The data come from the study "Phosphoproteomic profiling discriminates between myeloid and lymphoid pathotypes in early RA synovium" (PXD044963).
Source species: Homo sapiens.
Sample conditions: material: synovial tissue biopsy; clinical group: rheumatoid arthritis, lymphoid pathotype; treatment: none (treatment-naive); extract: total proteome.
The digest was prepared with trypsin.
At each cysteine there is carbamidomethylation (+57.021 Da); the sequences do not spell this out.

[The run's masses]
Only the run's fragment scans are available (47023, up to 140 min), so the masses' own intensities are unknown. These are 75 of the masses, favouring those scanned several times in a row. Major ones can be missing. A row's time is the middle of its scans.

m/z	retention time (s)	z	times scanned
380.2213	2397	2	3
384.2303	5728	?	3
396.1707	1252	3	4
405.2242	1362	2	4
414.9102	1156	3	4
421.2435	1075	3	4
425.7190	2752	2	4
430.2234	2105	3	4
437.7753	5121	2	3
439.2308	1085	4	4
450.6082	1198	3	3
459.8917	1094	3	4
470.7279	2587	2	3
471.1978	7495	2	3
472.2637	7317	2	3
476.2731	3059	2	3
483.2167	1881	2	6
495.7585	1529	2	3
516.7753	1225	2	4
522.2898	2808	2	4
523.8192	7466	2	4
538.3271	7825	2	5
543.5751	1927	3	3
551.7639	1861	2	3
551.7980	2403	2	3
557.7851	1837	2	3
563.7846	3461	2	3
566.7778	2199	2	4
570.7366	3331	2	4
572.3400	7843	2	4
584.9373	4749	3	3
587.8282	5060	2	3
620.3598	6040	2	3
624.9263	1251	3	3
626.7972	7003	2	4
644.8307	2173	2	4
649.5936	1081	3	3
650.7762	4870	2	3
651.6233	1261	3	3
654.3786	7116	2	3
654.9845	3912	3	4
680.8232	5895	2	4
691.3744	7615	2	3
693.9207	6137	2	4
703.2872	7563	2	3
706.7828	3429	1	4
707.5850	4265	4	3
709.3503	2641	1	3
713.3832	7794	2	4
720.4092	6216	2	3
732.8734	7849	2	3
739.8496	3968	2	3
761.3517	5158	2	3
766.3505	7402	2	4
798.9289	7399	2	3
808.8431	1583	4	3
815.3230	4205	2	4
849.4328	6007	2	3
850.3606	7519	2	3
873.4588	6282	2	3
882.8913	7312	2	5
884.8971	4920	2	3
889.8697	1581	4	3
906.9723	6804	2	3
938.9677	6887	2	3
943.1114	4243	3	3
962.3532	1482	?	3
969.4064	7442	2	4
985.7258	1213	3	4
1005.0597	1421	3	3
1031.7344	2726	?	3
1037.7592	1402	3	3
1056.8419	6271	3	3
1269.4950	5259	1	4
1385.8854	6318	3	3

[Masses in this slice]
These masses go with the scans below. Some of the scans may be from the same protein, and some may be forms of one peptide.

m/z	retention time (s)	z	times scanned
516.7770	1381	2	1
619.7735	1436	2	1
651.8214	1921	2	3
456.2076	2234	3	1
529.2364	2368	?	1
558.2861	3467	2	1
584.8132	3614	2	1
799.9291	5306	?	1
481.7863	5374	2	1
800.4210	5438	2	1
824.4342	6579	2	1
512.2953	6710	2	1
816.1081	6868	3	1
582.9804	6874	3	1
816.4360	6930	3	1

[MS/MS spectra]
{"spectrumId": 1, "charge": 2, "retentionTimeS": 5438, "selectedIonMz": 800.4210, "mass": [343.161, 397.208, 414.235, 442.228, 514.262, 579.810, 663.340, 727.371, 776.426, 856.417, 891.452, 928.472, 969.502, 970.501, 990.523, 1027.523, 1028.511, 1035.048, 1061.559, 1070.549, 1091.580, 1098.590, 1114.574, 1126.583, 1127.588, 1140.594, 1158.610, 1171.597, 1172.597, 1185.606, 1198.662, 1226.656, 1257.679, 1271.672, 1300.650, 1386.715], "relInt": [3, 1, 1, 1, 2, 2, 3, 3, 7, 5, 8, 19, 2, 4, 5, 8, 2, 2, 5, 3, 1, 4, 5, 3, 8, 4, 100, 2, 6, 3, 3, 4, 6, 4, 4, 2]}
Call: GGVQ[+0.9840]VPAVDISSSLGGR
Posterior probability: 98%
Peak annotations: 663.340 y7 | 776.426 y8 | 891.452 y9 | 990.523 y10 | 1061.559 y11 | 1158.610 y12 | 579.810 y12(2+) | 1257.679 y13 | 1386.715 y14 | 343.161 b4 | 442.228 b5 | 1140.594 y12-H2O | 414.235 a5 | 397.208 int. Q[+0.9840]VPA

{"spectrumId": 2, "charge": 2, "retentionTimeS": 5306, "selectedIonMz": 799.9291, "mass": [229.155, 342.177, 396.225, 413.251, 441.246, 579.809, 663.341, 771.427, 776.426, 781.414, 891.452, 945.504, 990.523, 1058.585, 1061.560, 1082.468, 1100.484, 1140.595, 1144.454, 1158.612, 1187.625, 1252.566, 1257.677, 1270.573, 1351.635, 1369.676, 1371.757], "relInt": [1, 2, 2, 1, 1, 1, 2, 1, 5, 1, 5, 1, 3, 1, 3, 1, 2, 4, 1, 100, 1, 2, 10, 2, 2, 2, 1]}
Against scan 1, the neutral mass is about 0.98 Da lighter. Recurring here: that scan's y7, y8, y9, y10, y11, y12, y12(2+) and y13. Shifted by that mass: scan 1's b4 to 342.177, b5 to 441.246.
Call: GGVQVPAVDISSSLGGR
Posterior probability: 99%
Peak annotations: 663.341 y7 | 776.426 y8 | 891.452 y9 | 990.523 y10 | 1061.560 y11 | 1158.612 y12 | 579.809 y12(2+) | 1257.677 y13 | 342.177 b4 | 441.246 b5 | 1140.595 y12-H2O | 413.251 a5 | 396.225 int. QVPA

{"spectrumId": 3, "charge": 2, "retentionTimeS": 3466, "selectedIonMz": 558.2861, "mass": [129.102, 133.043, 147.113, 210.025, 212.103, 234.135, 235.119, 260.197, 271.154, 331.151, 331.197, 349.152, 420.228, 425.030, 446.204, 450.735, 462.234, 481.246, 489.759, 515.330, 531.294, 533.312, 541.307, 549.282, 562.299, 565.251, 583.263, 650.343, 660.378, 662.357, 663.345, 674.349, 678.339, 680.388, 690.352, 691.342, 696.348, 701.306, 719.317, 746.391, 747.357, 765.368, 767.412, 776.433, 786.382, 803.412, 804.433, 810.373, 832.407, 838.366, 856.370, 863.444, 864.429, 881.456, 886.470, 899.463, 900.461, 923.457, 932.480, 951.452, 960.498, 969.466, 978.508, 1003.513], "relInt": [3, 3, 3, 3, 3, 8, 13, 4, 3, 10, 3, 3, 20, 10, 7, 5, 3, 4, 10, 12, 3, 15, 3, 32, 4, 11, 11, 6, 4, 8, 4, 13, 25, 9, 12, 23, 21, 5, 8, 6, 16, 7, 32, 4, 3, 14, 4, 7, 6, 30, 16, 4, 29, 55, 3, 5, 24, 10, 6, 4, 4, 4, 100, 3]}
Call: HPNSFICLK
Posterior probability: 99%
Peak annotations: 147.113 y1 | 260.197 y2 | 420.228 y3 | 533.312 y4 | 767.412 y6 | 881.456 y7 | 978.508 y8 | 489.759 y8(2+) | 235.119 b2 | 583.263 b5 | 696.348 b6 | 856.370 b7 | 969.466 b8 | 129.102 y1-H2O | 863.444 y7-H2O | 864.429 y7-NH3 | 960.498 y8-H2O | 481.246 y8-NH3(2+) | 331.151 b3-H2O | 565.251 b5-H2O | 678.339 b6-H2O | 838.366 b7-H2O | 951.452 b8-H2O | 549.282 p-H2O(2+) | 212.103 int. PN | 349.152 int. NSF | 446.204 int. PNSF | 462.234 int. NSFI | 719.317 int. PNSFIC | 133.043 immonium C(cam)

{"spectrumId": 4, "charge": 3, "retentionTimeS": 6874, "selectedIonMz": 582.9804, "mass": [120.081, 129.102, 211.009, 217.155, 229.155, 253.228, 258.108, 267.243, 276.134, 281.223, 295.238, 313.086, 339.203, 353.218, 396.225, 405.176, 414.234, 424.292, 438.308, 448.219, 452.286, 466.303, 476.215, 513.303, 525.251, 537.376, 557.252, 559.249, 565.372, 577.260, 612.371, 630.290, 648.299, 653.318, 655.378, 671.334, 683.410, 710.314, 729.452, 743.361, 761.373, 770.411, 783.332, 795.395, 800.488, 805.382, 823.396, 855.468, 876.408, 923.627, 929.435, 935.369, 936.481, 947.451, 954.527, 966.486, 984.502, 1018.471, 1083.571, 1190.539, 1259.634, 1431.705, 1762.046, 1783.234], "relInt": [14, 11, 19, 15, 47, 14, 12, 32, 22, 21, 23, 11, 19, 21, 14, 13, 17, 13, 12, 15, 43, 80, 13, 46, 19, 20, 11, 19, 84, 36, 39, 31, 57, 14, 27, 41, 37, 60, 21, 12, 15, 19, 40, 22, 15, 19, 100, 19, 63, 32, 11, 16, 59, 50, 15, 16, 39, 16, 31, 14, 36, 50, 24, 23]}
Call: TAFQEALDAAGDKLVVV
Posterior probability: 99%
Peak annotations: 217.155 y2 | 729.452 y7 | 800.488 y8 | 448.219 b4 | 577.260 b5 | 648.299 b6 | 876.408 b8 | 947.451 b9 | 1018.471 b10 | 1190.539 b12 | 1431.705 b14 | 559.249 b5-H2O | 630.290 b6-H2O | 929.435 b9-H2O | 258.108 int. DAA | 405.176 int. FQE | 414.234 int. GDKL | 476.215 int. AFQE | 120.081 immonium F

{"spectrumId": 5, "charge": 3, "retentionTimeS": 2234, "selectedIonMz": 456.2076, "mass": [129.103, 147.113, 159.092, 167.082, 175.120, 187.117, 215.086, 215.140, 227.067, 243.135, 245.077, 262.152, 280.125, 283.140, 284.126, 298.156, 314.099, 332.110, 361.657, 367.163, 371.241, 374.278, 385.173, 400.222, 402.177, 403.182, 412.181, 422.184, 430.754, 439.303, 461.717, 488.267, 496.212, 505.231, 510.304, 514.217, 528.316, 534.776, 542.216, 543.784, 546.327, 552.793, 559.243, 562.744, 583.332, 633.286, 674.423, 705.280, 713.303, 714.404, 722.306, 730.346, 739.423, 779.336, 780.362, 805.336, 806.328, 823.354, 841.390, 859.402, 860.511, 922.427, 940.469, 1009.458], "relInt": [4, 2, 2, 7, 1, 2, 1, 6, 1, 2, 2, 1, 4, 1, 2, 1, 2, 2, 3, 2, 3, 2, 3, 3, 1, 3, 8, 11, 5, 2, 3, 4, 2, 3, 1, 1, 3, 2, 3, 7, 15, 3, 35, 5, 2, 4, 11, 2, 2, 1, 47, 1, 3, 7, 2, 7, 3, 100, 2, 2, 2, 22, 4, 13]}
Call: LEDSVTYHCSR
Posterior probability: 99%
Peak annotations: 175.120 y1 | 262.152 y2 | 422.184 y3 | 559.243 y4 | 280.125 y4(2+) | 722.306 y5 | 361.657 y5(2+) | 823.354 y6 | 412.181 y6(2+) | 922.427 y7 | 461.717 y7(2+) | 1009.458 y8 | 505.231 y8(2+) | 562.744 y9(2+) | 243.135 b2 | 542.216 y4-NH3 | 705.280 y5-NH3 | 806.328 y6-NH3 | 215.140 a2 | 227.067 int. ED-H2O | 245.077 int. ED | 314.099 int. EDS-H2O | 332.110 int. EDS | 402.177 int. TYH | 403.182 int. DSVT

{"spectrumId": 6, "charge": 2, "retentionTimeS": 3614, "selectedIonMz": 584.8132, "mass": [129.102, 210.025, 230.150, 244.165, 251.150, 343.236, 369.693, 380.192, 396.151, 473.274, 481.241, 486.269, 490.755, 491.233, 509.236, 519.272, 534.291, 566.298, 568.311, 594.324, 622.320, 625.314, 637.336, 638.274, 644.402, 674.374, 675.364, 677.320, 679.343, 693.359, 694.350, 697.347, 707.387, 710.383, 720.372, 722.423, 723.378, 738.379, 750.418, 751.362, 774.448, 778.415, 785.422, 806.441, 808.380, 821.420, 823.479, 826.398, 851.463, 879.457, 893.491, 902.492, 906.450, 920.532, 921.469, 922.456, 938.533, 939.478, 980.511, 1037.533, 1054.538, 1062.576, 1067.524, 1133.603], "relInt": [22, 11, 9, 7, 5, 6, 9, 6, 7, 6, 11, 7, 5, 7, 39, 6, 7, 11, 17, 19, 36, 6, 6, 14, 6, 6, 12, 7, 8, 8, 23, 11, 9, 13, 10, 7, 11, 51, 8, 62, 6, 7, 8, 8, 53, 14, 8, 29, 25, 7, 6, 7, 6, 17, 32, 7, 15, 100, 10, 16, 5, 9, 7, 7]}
Call: TKLEEHLEGI
Posterior probability: 99%
Peak annotations: 568.311 y5 | 697.347 y6 | 826.398 y7 | 939.478 y8 | 534.291 y9(2+) | 230.150 b2 | 343.236 b3 | 738.379 b6 | 369.693 b6(2+) | 851.463 b7 | 980.511 b8 | 490.755 b8(2+) | 1037.533 b9 | 519.272 b9(2+) | 679.343 y6-H2O | 808.380 y7-H2O | 921.469 y8-H2O | 720.372 b6-H2O | 710.383 a6 | 251.150 int. HL | 380.192 int. EHL | 396.151 int. EEH | 509.236 int. LEEH

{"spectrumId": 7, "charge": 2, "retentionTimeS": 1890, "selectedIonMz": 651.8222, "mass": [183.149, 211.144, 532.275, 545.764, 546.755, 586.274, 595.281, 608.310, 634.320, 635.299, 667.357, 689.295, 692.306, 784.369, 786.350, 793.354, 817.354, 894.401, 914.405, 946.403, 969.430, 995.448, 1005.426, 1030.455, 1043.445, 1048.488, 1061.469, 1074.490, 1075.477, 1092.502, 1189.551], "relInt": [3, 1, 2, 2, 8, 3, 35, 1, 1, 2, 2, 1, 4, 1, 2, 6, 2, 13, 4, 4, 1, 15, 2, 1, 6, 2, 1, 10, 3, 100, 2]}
Call: LPPTTTCQQQ[+0.9840]K
Posterior probability: 35%
Other possibilities: LPPTTTCQ[+0.9840]QQK - 35%; LPPTTTCQQ[+0.9840]QK - 30%
The peaks do not settle the modification site.
Peak annotations (first sequence): 532.275 y4 | 692.306 y5 | 793.354 y6 | 894.401 y7 | 995.448 y8 | 1092.502 y9 | 546.755 y9(2+) | 1189.551 y10 | 595.281 y10(2+) | 211.144 b2 | 1074.490 y9-H2O | 1075.477 y9-NH3 | 586.274 y10-H2O(2+) | 183.149 a2 | 689.295 int. PTTTCQ

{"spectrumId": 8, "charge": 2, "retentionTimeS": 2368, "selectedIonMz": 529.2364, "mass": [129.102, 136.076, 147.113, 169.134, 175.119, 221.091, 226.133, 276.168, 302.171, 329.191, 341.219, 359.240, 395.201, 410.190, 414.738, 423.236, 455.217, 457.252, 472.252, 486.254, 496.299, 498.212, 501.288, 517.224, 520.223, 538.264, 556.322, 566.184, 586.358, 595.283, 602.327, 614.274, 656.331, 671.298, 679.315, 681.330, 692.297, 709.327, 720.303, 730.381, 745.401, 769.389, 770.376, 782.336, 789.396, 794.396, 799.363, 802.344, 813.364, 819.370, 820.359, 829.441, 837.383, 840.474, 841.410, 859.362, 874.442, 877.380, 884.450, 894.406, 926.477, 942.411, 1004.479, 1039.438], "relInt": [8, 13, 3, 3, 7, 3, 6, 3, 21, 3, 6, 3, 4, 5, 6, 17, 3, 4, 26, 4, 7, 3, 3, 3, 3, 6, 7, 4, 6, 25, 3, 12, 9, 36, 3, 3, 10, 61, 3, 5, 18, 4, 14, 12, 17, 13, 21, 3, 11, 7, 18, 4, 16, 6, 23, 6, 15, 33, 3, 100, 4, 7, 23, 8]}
Call: YGQNGDFTR
Posterior probability: 99%
Peak annotations: 175.119 y1 | 276.168 y2 | 423.236 y3 | 538.264 y4 | 595.283 y5 | 709.327 y6 | 837.383 y7 | 894.406 y8 | 221.091 b2 | 520.223 b5 | 692.297 y6-NH3 | 819.370 y7-H2O | 820.359 y7-NH3 | 410.190 y7-H2O(2+) | 877.380 y8-NH3 | 136.076 immonium Y
Likely also present: KPVEEYANCHLAR, 3+, precursor 529.60. Ions: 359.240 y3 | 496.299 y4 | 656.331 y5 | 770.376 y6 | 841.410 y7 | 1004.479 y8

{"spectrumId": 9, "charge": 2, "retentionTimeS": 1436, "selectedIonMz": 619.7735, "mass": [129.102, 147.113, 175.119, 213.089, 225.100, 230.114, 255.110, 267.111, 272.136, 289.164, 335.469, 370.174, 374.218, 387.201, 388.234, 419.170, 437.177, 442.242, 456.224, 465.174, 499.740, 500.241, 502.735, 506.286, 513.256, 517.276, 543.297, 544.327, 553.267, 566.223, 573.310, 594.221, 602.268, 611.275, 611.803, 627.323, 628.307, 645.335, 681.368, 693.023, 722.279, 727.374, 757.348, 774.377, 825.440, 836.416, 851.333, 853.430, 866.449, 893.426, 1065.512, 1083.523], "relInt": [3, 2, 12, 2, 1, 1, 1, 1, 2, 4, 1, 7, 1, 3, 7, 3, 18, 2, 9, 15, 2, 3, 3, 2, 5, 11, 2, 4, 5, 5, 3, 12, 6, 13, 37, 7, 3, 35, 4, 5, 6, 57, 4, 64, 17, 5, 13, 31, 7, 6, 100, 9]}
Call: [-17.0265]-QESHEQEVNR
Posterior probability: 99%
Peak annotations: 175.119 y1 | 289.164 y2 | 388.234 y3 | 517.276 y4 | 645.335 y5 | 774.377 y6 | 456.224 y7(2+) | 499.740 y8(2+) | 465.174 b4 | 594.221 b5 | 722.279 b6 | 851.333 b7 | 272.136 y2-NH3 | 500.241 y4-NH3 | 627.323 y5-H2O | 628.307 y5-NH3 | 757.348 y6-NH3 | 893.426 y7-H2O | 213.089 a2 | 566.223 a5 | 611.275 p-NH3(2+)

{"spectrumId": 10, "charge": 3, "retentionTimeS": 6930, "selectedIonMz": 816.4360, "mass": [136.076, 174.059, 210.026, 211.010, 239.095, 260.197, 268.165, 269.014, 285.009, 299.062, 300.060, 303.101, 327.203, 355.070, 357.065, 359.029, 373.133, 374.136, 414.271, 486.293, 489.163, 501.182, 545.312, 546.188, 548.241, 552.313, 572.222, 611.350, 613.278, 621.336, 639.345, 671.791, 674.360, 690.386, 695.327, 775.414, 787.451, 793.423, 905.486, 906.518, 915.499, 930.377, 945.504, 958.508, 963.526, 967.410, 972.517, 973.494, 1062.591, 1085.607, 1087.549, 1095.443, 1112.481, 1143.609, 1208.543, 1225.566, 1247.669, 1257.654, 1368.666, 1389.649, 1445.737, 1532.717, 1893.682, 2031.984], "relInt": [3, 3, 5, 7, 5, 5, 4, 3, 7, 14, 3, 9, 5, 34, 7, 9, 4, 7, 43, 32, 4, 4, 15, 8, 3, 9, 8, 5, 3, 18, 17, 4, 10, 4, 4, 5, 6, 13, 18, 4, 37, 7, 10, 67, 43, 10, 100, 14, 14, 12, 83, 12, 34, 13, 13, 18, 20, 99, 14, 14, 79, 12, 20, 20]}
Call: GPTVGGGLPGIGVQGLEGNLQ[+0.9840]MPGIK
Posterior probability: 98%
Peak annotations: 260.197 y2 | 414.271 y4 | 545.312 y5 | 674.360 y6 | 787.451 y7 | 958.508 y9 | 1087.549 y10 | 1257.654 y12 | 639.345 b8 | 793.423 b10 | 906.518 b11 | 963.526 b12 | 1062.591 b13 | 1247.669 b15 | 1368.666 y13-NH3 | 621.336 b8-H2O | 775.414 b10-H2O | 945.504 b12-H2O | 611.350 a8 | 268.165 int. GLP | 327.203 int. GIGV | 552.313 int. PGIGVQ

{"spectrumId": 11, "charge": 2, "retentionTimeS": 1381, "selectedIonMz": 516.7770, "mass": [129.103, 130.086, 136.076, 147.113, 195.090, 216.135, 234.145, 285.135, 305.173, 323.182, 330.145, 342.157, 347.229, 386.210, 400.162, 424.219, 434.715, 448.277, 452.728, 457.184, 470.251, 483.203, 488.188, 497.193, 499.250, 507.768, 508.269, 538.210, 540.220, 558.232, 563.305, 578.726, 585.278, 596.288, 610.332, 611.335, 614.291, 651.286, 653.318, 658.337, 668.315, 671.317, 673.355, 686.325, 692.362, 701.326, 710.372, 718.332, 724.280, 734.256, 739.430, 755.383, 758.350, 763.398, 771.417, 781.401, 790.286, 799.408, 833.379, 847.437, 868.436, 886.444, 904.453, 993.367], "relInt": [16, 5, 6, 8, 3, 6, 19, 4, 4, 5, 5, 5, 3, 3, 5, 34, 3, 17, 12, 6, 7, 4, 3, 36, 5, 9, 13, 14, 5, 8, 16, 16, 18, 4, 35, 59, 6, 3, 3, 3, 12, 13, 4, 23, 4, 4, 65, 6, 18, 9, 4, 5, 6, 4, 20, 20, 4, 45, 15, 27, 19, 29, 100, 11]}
Call: KGHFDTLSK
Posterior probability: 99%
Peak annotations: 147.113 y1 | 234.145 y2 | 347.229 y3 | 448.277 y4 | 563.305 y5 | 710.372 y6 | 847.437 y7 | 424.219 y7(2+) | 904.453 y8 | 452.728 y8(2+) | 323.182 b3 | 470.251 b4 | 585.278 b5 | 686.325 b6 | 799.408 b7 | 886.444 b8 | 129.103 y1-H2O | 130.086 y1-NH3 | 216.135 y2-H2O | 692.362 y6-H2O | 305.173 b3-H2O | 668.315 b6-H2O | 781.401 b7-H2O | 868.436 b8-H2O | 434.715 b8-H2O(2+) | 771.417 a7 | 507.768 p-H2O(2+) | 508.269 p-NH3(2+) | 195.090 int. GH | 285.135 int. HF | 342.157 int. GHF | 400.162 int. HFD | 457.184 int. GHFD

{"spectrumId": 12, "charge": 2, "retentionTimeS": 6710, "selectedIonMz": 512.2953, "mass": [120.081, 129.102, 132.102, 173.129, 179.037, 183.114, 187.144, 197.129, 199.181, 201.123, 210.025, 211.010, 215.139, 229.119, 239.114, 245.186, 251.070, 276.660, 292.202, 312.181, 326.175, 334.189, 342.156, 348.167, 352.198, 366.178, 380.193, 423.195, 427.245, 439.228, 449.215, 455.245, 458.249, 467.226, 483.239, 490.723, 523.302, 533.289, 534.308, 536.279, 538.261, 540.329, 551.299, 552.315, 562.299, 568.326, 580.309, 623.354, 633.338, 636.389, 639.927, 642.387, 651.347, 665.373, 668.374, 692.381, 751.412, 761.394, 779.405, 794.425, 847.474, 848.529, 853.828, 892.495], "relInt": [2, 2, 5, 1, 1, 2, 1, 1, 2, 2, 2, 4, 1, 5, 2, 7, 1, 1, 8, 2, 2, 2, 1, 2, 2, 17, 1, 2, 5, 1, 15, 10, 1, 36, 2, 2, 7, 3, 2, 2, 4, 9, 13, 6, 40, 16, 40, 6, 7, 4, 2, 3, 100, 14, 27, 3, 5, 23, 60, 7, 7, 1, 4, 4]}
Call: DIHTLAQLI
Posterior probability: 99%
Peak annotations: 132.102 y1 | 245.186 y2 | 229.119 b2 | 366.178 b3 | 467.226 b4 | 580.309 b5 | 651.347 b6 | 326.175 b6(2+) | 779.405 b7 | 892.495 b8 | 348.167 b3-H2O | 449.215 b4-H2O | 562.299 b5-H2O | 633.338 b6-H2O | 761.394 b7-H2O | 201.123 a2 | 439.228 a4 | 552.315 a5 | 623.354 a6 | 751.412 a7 | 187.144 int. TL-CO | 197.129 int. TL-H2O | 215.139 int. TL | 239.114 int. HT | 334.189 int. IHT-H2O | 352.198 int. IHT

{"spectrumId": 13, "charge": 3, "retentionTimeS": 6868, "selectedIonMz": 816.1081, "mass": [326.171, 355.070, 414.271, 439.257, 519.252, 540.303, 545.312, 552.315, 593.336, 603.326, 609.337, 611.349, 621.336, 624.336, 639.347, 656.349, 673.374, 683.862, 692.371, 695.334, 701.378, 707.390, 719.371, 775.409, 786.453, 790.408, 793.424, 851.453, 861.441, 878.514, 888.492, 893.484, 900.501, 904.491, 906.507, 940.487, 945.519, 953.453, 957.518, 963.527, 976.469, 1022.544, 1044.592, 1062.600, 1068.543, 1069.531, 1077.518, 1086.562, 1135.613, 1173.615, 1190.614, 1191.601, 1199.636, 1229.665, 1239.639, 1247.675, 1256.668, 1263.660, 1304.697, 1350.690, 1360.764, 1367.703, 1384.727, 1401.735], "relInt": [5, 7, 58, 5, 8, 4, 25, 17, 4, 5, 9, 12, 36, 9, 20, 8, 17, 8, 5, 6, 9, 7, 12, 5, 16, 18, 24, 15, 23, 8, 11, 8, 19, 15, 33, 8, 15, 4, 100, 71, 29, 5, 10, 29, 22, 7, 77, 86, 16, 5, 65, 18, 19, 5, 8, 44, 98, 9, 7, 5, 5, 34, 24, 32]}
Compared with scan 10, the neutral mass is about 0.98 Da lighter. Recurring here: scan 10's b8, b10, b11, b12, b13, b15, y4 and y5. Shifted by that mass: scan 10's y6 to 673.374, y7 to 786.453, y9 to 957.518, y10 to 1086.562, y12 to 1256.668.
Call: GPTVGGGLPGIGVQGLEGNLQMPGIK
Posterior probability: 99%
Peak annotations: 414.271 y4 | 545.312 y5 | 673.374 y6 | 786.453 y7 | 900.501 y8 | 957.518 y9 | 1086.562 y10 | 1199.636 y11 | 1256.668 y12 | 1384.727 y13 | 904.491 y18(2+) | 639.347 b8 | 793.424 b10 | 906.507 b11 | 963.527 b12 | 1062.600 b13 | 1247.675 b15 | 1360.764 b16 | 656.349 y6-NH3 | 940.487 y9-NH3 | 1068.543 y10-H2O | 1069.531 y10-NH3 | 1239.639 y12-NH3 | 1367.703 y13-NH3 | 683.862 y13-H2O(2+) | 621.336 b8-H2O | 775.409 b10-H2O | 888.492 b11-H2O | 945.519 b12-H2O | 1044.592 b13-H2O | 1229.665 b15-H2O | 611.349 a8 | 878.514 a11 | 552.315 int. PGIGVQ

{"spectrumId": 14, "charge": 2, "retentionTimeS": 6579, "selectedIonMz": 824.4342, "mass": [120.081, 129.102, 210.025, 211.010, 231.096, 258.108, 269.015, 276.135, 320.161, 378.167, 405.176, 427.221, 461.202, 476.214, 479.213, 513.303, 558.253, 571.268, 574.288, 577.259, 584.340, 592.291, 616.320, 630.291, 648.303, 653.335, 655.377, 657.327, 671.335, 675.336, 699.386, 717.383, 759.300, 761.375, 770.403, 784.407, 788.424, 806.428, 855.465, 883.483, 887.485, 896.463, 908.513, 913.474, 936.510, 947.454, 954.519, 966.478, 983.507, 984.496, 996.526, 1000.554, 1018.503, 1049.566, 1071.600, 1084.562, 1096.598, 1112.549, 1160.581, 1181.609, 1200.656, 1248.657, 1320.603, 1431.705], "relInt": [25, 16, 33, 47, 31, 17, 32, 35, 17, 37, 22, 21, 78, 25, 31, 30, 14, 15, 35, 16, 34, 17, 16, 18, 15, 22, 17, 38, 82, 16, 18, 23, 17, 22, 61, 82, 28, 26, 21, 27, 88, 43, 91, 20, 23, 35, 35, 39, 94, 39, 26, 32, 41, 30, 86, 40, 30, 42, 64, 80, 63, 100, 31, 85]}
Against scan 4, the neutral mass is about 99.07 Da lighter. The peaks in common include that scan's b5, b6, b9 and b14.
Call: TAFQEALDAAGDKLVV
Posterior probability: 99%
Peak annotations: 887.485 y9 | 1000.554 y10 | 1071.600 y11 | 1200.656 y12 | 320.161 b3 | 577.259 b5 | 648.303 b6 | 761.375 b7 | 947.454 b9 | 1018.503 b10 | 1431.705 b14 | 630.291 b6-H2O | 258.108 int. DAA | 405.176 int. FQE | 476.214 int. AFQE | 120.081 immonium F

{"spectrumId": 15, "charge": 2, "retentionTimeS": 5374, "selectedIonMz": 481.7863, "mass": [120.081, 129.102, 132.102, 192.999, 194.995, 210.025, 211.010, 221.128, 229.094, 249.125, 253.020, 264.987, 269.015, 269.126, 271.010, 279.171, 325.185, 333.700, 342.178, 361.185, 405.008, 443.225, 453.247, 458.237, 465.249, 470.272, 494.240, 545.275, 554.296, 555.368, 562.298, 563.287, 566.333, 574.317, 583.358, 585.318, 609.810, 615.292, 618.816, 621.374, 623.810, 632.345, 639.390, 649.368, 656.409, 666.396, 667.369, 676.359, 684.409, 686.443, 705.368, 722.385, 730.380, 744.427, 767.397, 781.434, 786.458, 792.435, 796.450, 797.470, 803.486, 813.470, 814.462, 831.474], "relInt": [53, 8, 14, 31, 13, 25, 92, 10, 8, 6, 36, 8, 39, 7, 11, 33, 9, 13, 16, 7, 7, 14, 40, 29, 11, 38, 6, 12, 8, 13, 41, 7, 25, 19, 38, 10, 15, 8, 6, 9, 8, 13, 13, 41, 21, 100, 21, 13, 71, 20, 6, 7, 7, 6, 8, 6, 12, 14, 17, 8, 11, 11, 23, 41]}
Call: KLNNLTFL
Posterior probability: 95%
Peak annotations: 132.102 y1 | 279.171 y2 | 470.272 b4 | 583.358 b5 | 684.409 b6 | 831.474 b7 | 453.247 b4-NH3 | 566.333 b5-NH3 | 666.396 b6-H2O | 333.700 b6-H2O(2+) | 813.470 b7-H2O | 656.409 a6 | 342.178 int. LNN | 443.225 int. NNLT | 120.081 immonium F

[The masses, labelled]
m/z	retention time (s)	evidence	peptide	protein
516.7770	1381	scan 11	KGHFDTLSK	S100A12
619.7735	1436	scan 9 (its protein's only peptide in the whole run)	[-17.0265]-QESHEQEVNR	APOBR (rests on one peptide)
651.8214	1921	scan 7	LPPTTTCQQQ[+0.9840]K (site uncertain)	CFB
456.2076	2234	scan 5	LEDSVTYHCSR	CFB
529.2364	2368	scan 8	YGQNGDFTR	SRP72
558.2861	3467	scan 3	HPNSFICLK	OGN
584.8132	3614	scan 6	TKLEEHLEGI	S100A12
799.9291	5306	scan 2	GGVQVPAVDISSSLGGR	AHNAK
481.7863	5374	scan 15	KLNNLTFL	OGN
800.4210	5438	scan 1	GGVQ[+0.9840]VPAVDISSSLGGR	AHNAK
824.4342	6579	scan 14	TAFQEALDAAGDKLVV	TXN
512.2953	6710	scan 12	DIHTLAQLI	SRP72
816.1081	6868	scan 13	GPTVGGGLPGIGVQGLEGNLQMPGIK	AHNAK
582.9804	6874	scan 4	TAFQEALDAAGDKLVVV	TXN
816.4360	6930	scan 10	GPTVGGGLPGIGVQGLEGNLQ[+0.9840]MPGIK	AHNAK

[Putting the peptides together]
- Scans 1, 2, 10 and 13: 2 peptides of Neuroblast differentiation-associated protein AHNAK (AHNAK, Q09666). These scans cover residues 271-287 and 5473-5498 of its 5890 residues.
- Scans 3 and 15: 2 peptides of Mimecan (OGN, P20774). These scans cover residues 211-218 and 282-290 of its 298 residues.
- Scans 4 and 14: 2 peptides of Thioredoxin (TXN, P10599). These scans cover residues 9-25 of its 105 residues.
- Scans 5 and 7: 2 peptides of Complement factor B (CFB, P00751). These scans cover residues 183-193 and 609-619 of its 764 residues.
- Scans 6 and 11: 2 peptides of Protein S100-A12 (S100A12, P80511). These scans cover residues 2-11 and 22-30 of its 92 residues.
- Scans 8 and 12: 2 peptides of Signal recognition particle subunit SRP72 (SRP72, O76094). These scans cover residues 21-29 and 480-488 of its 671 residues.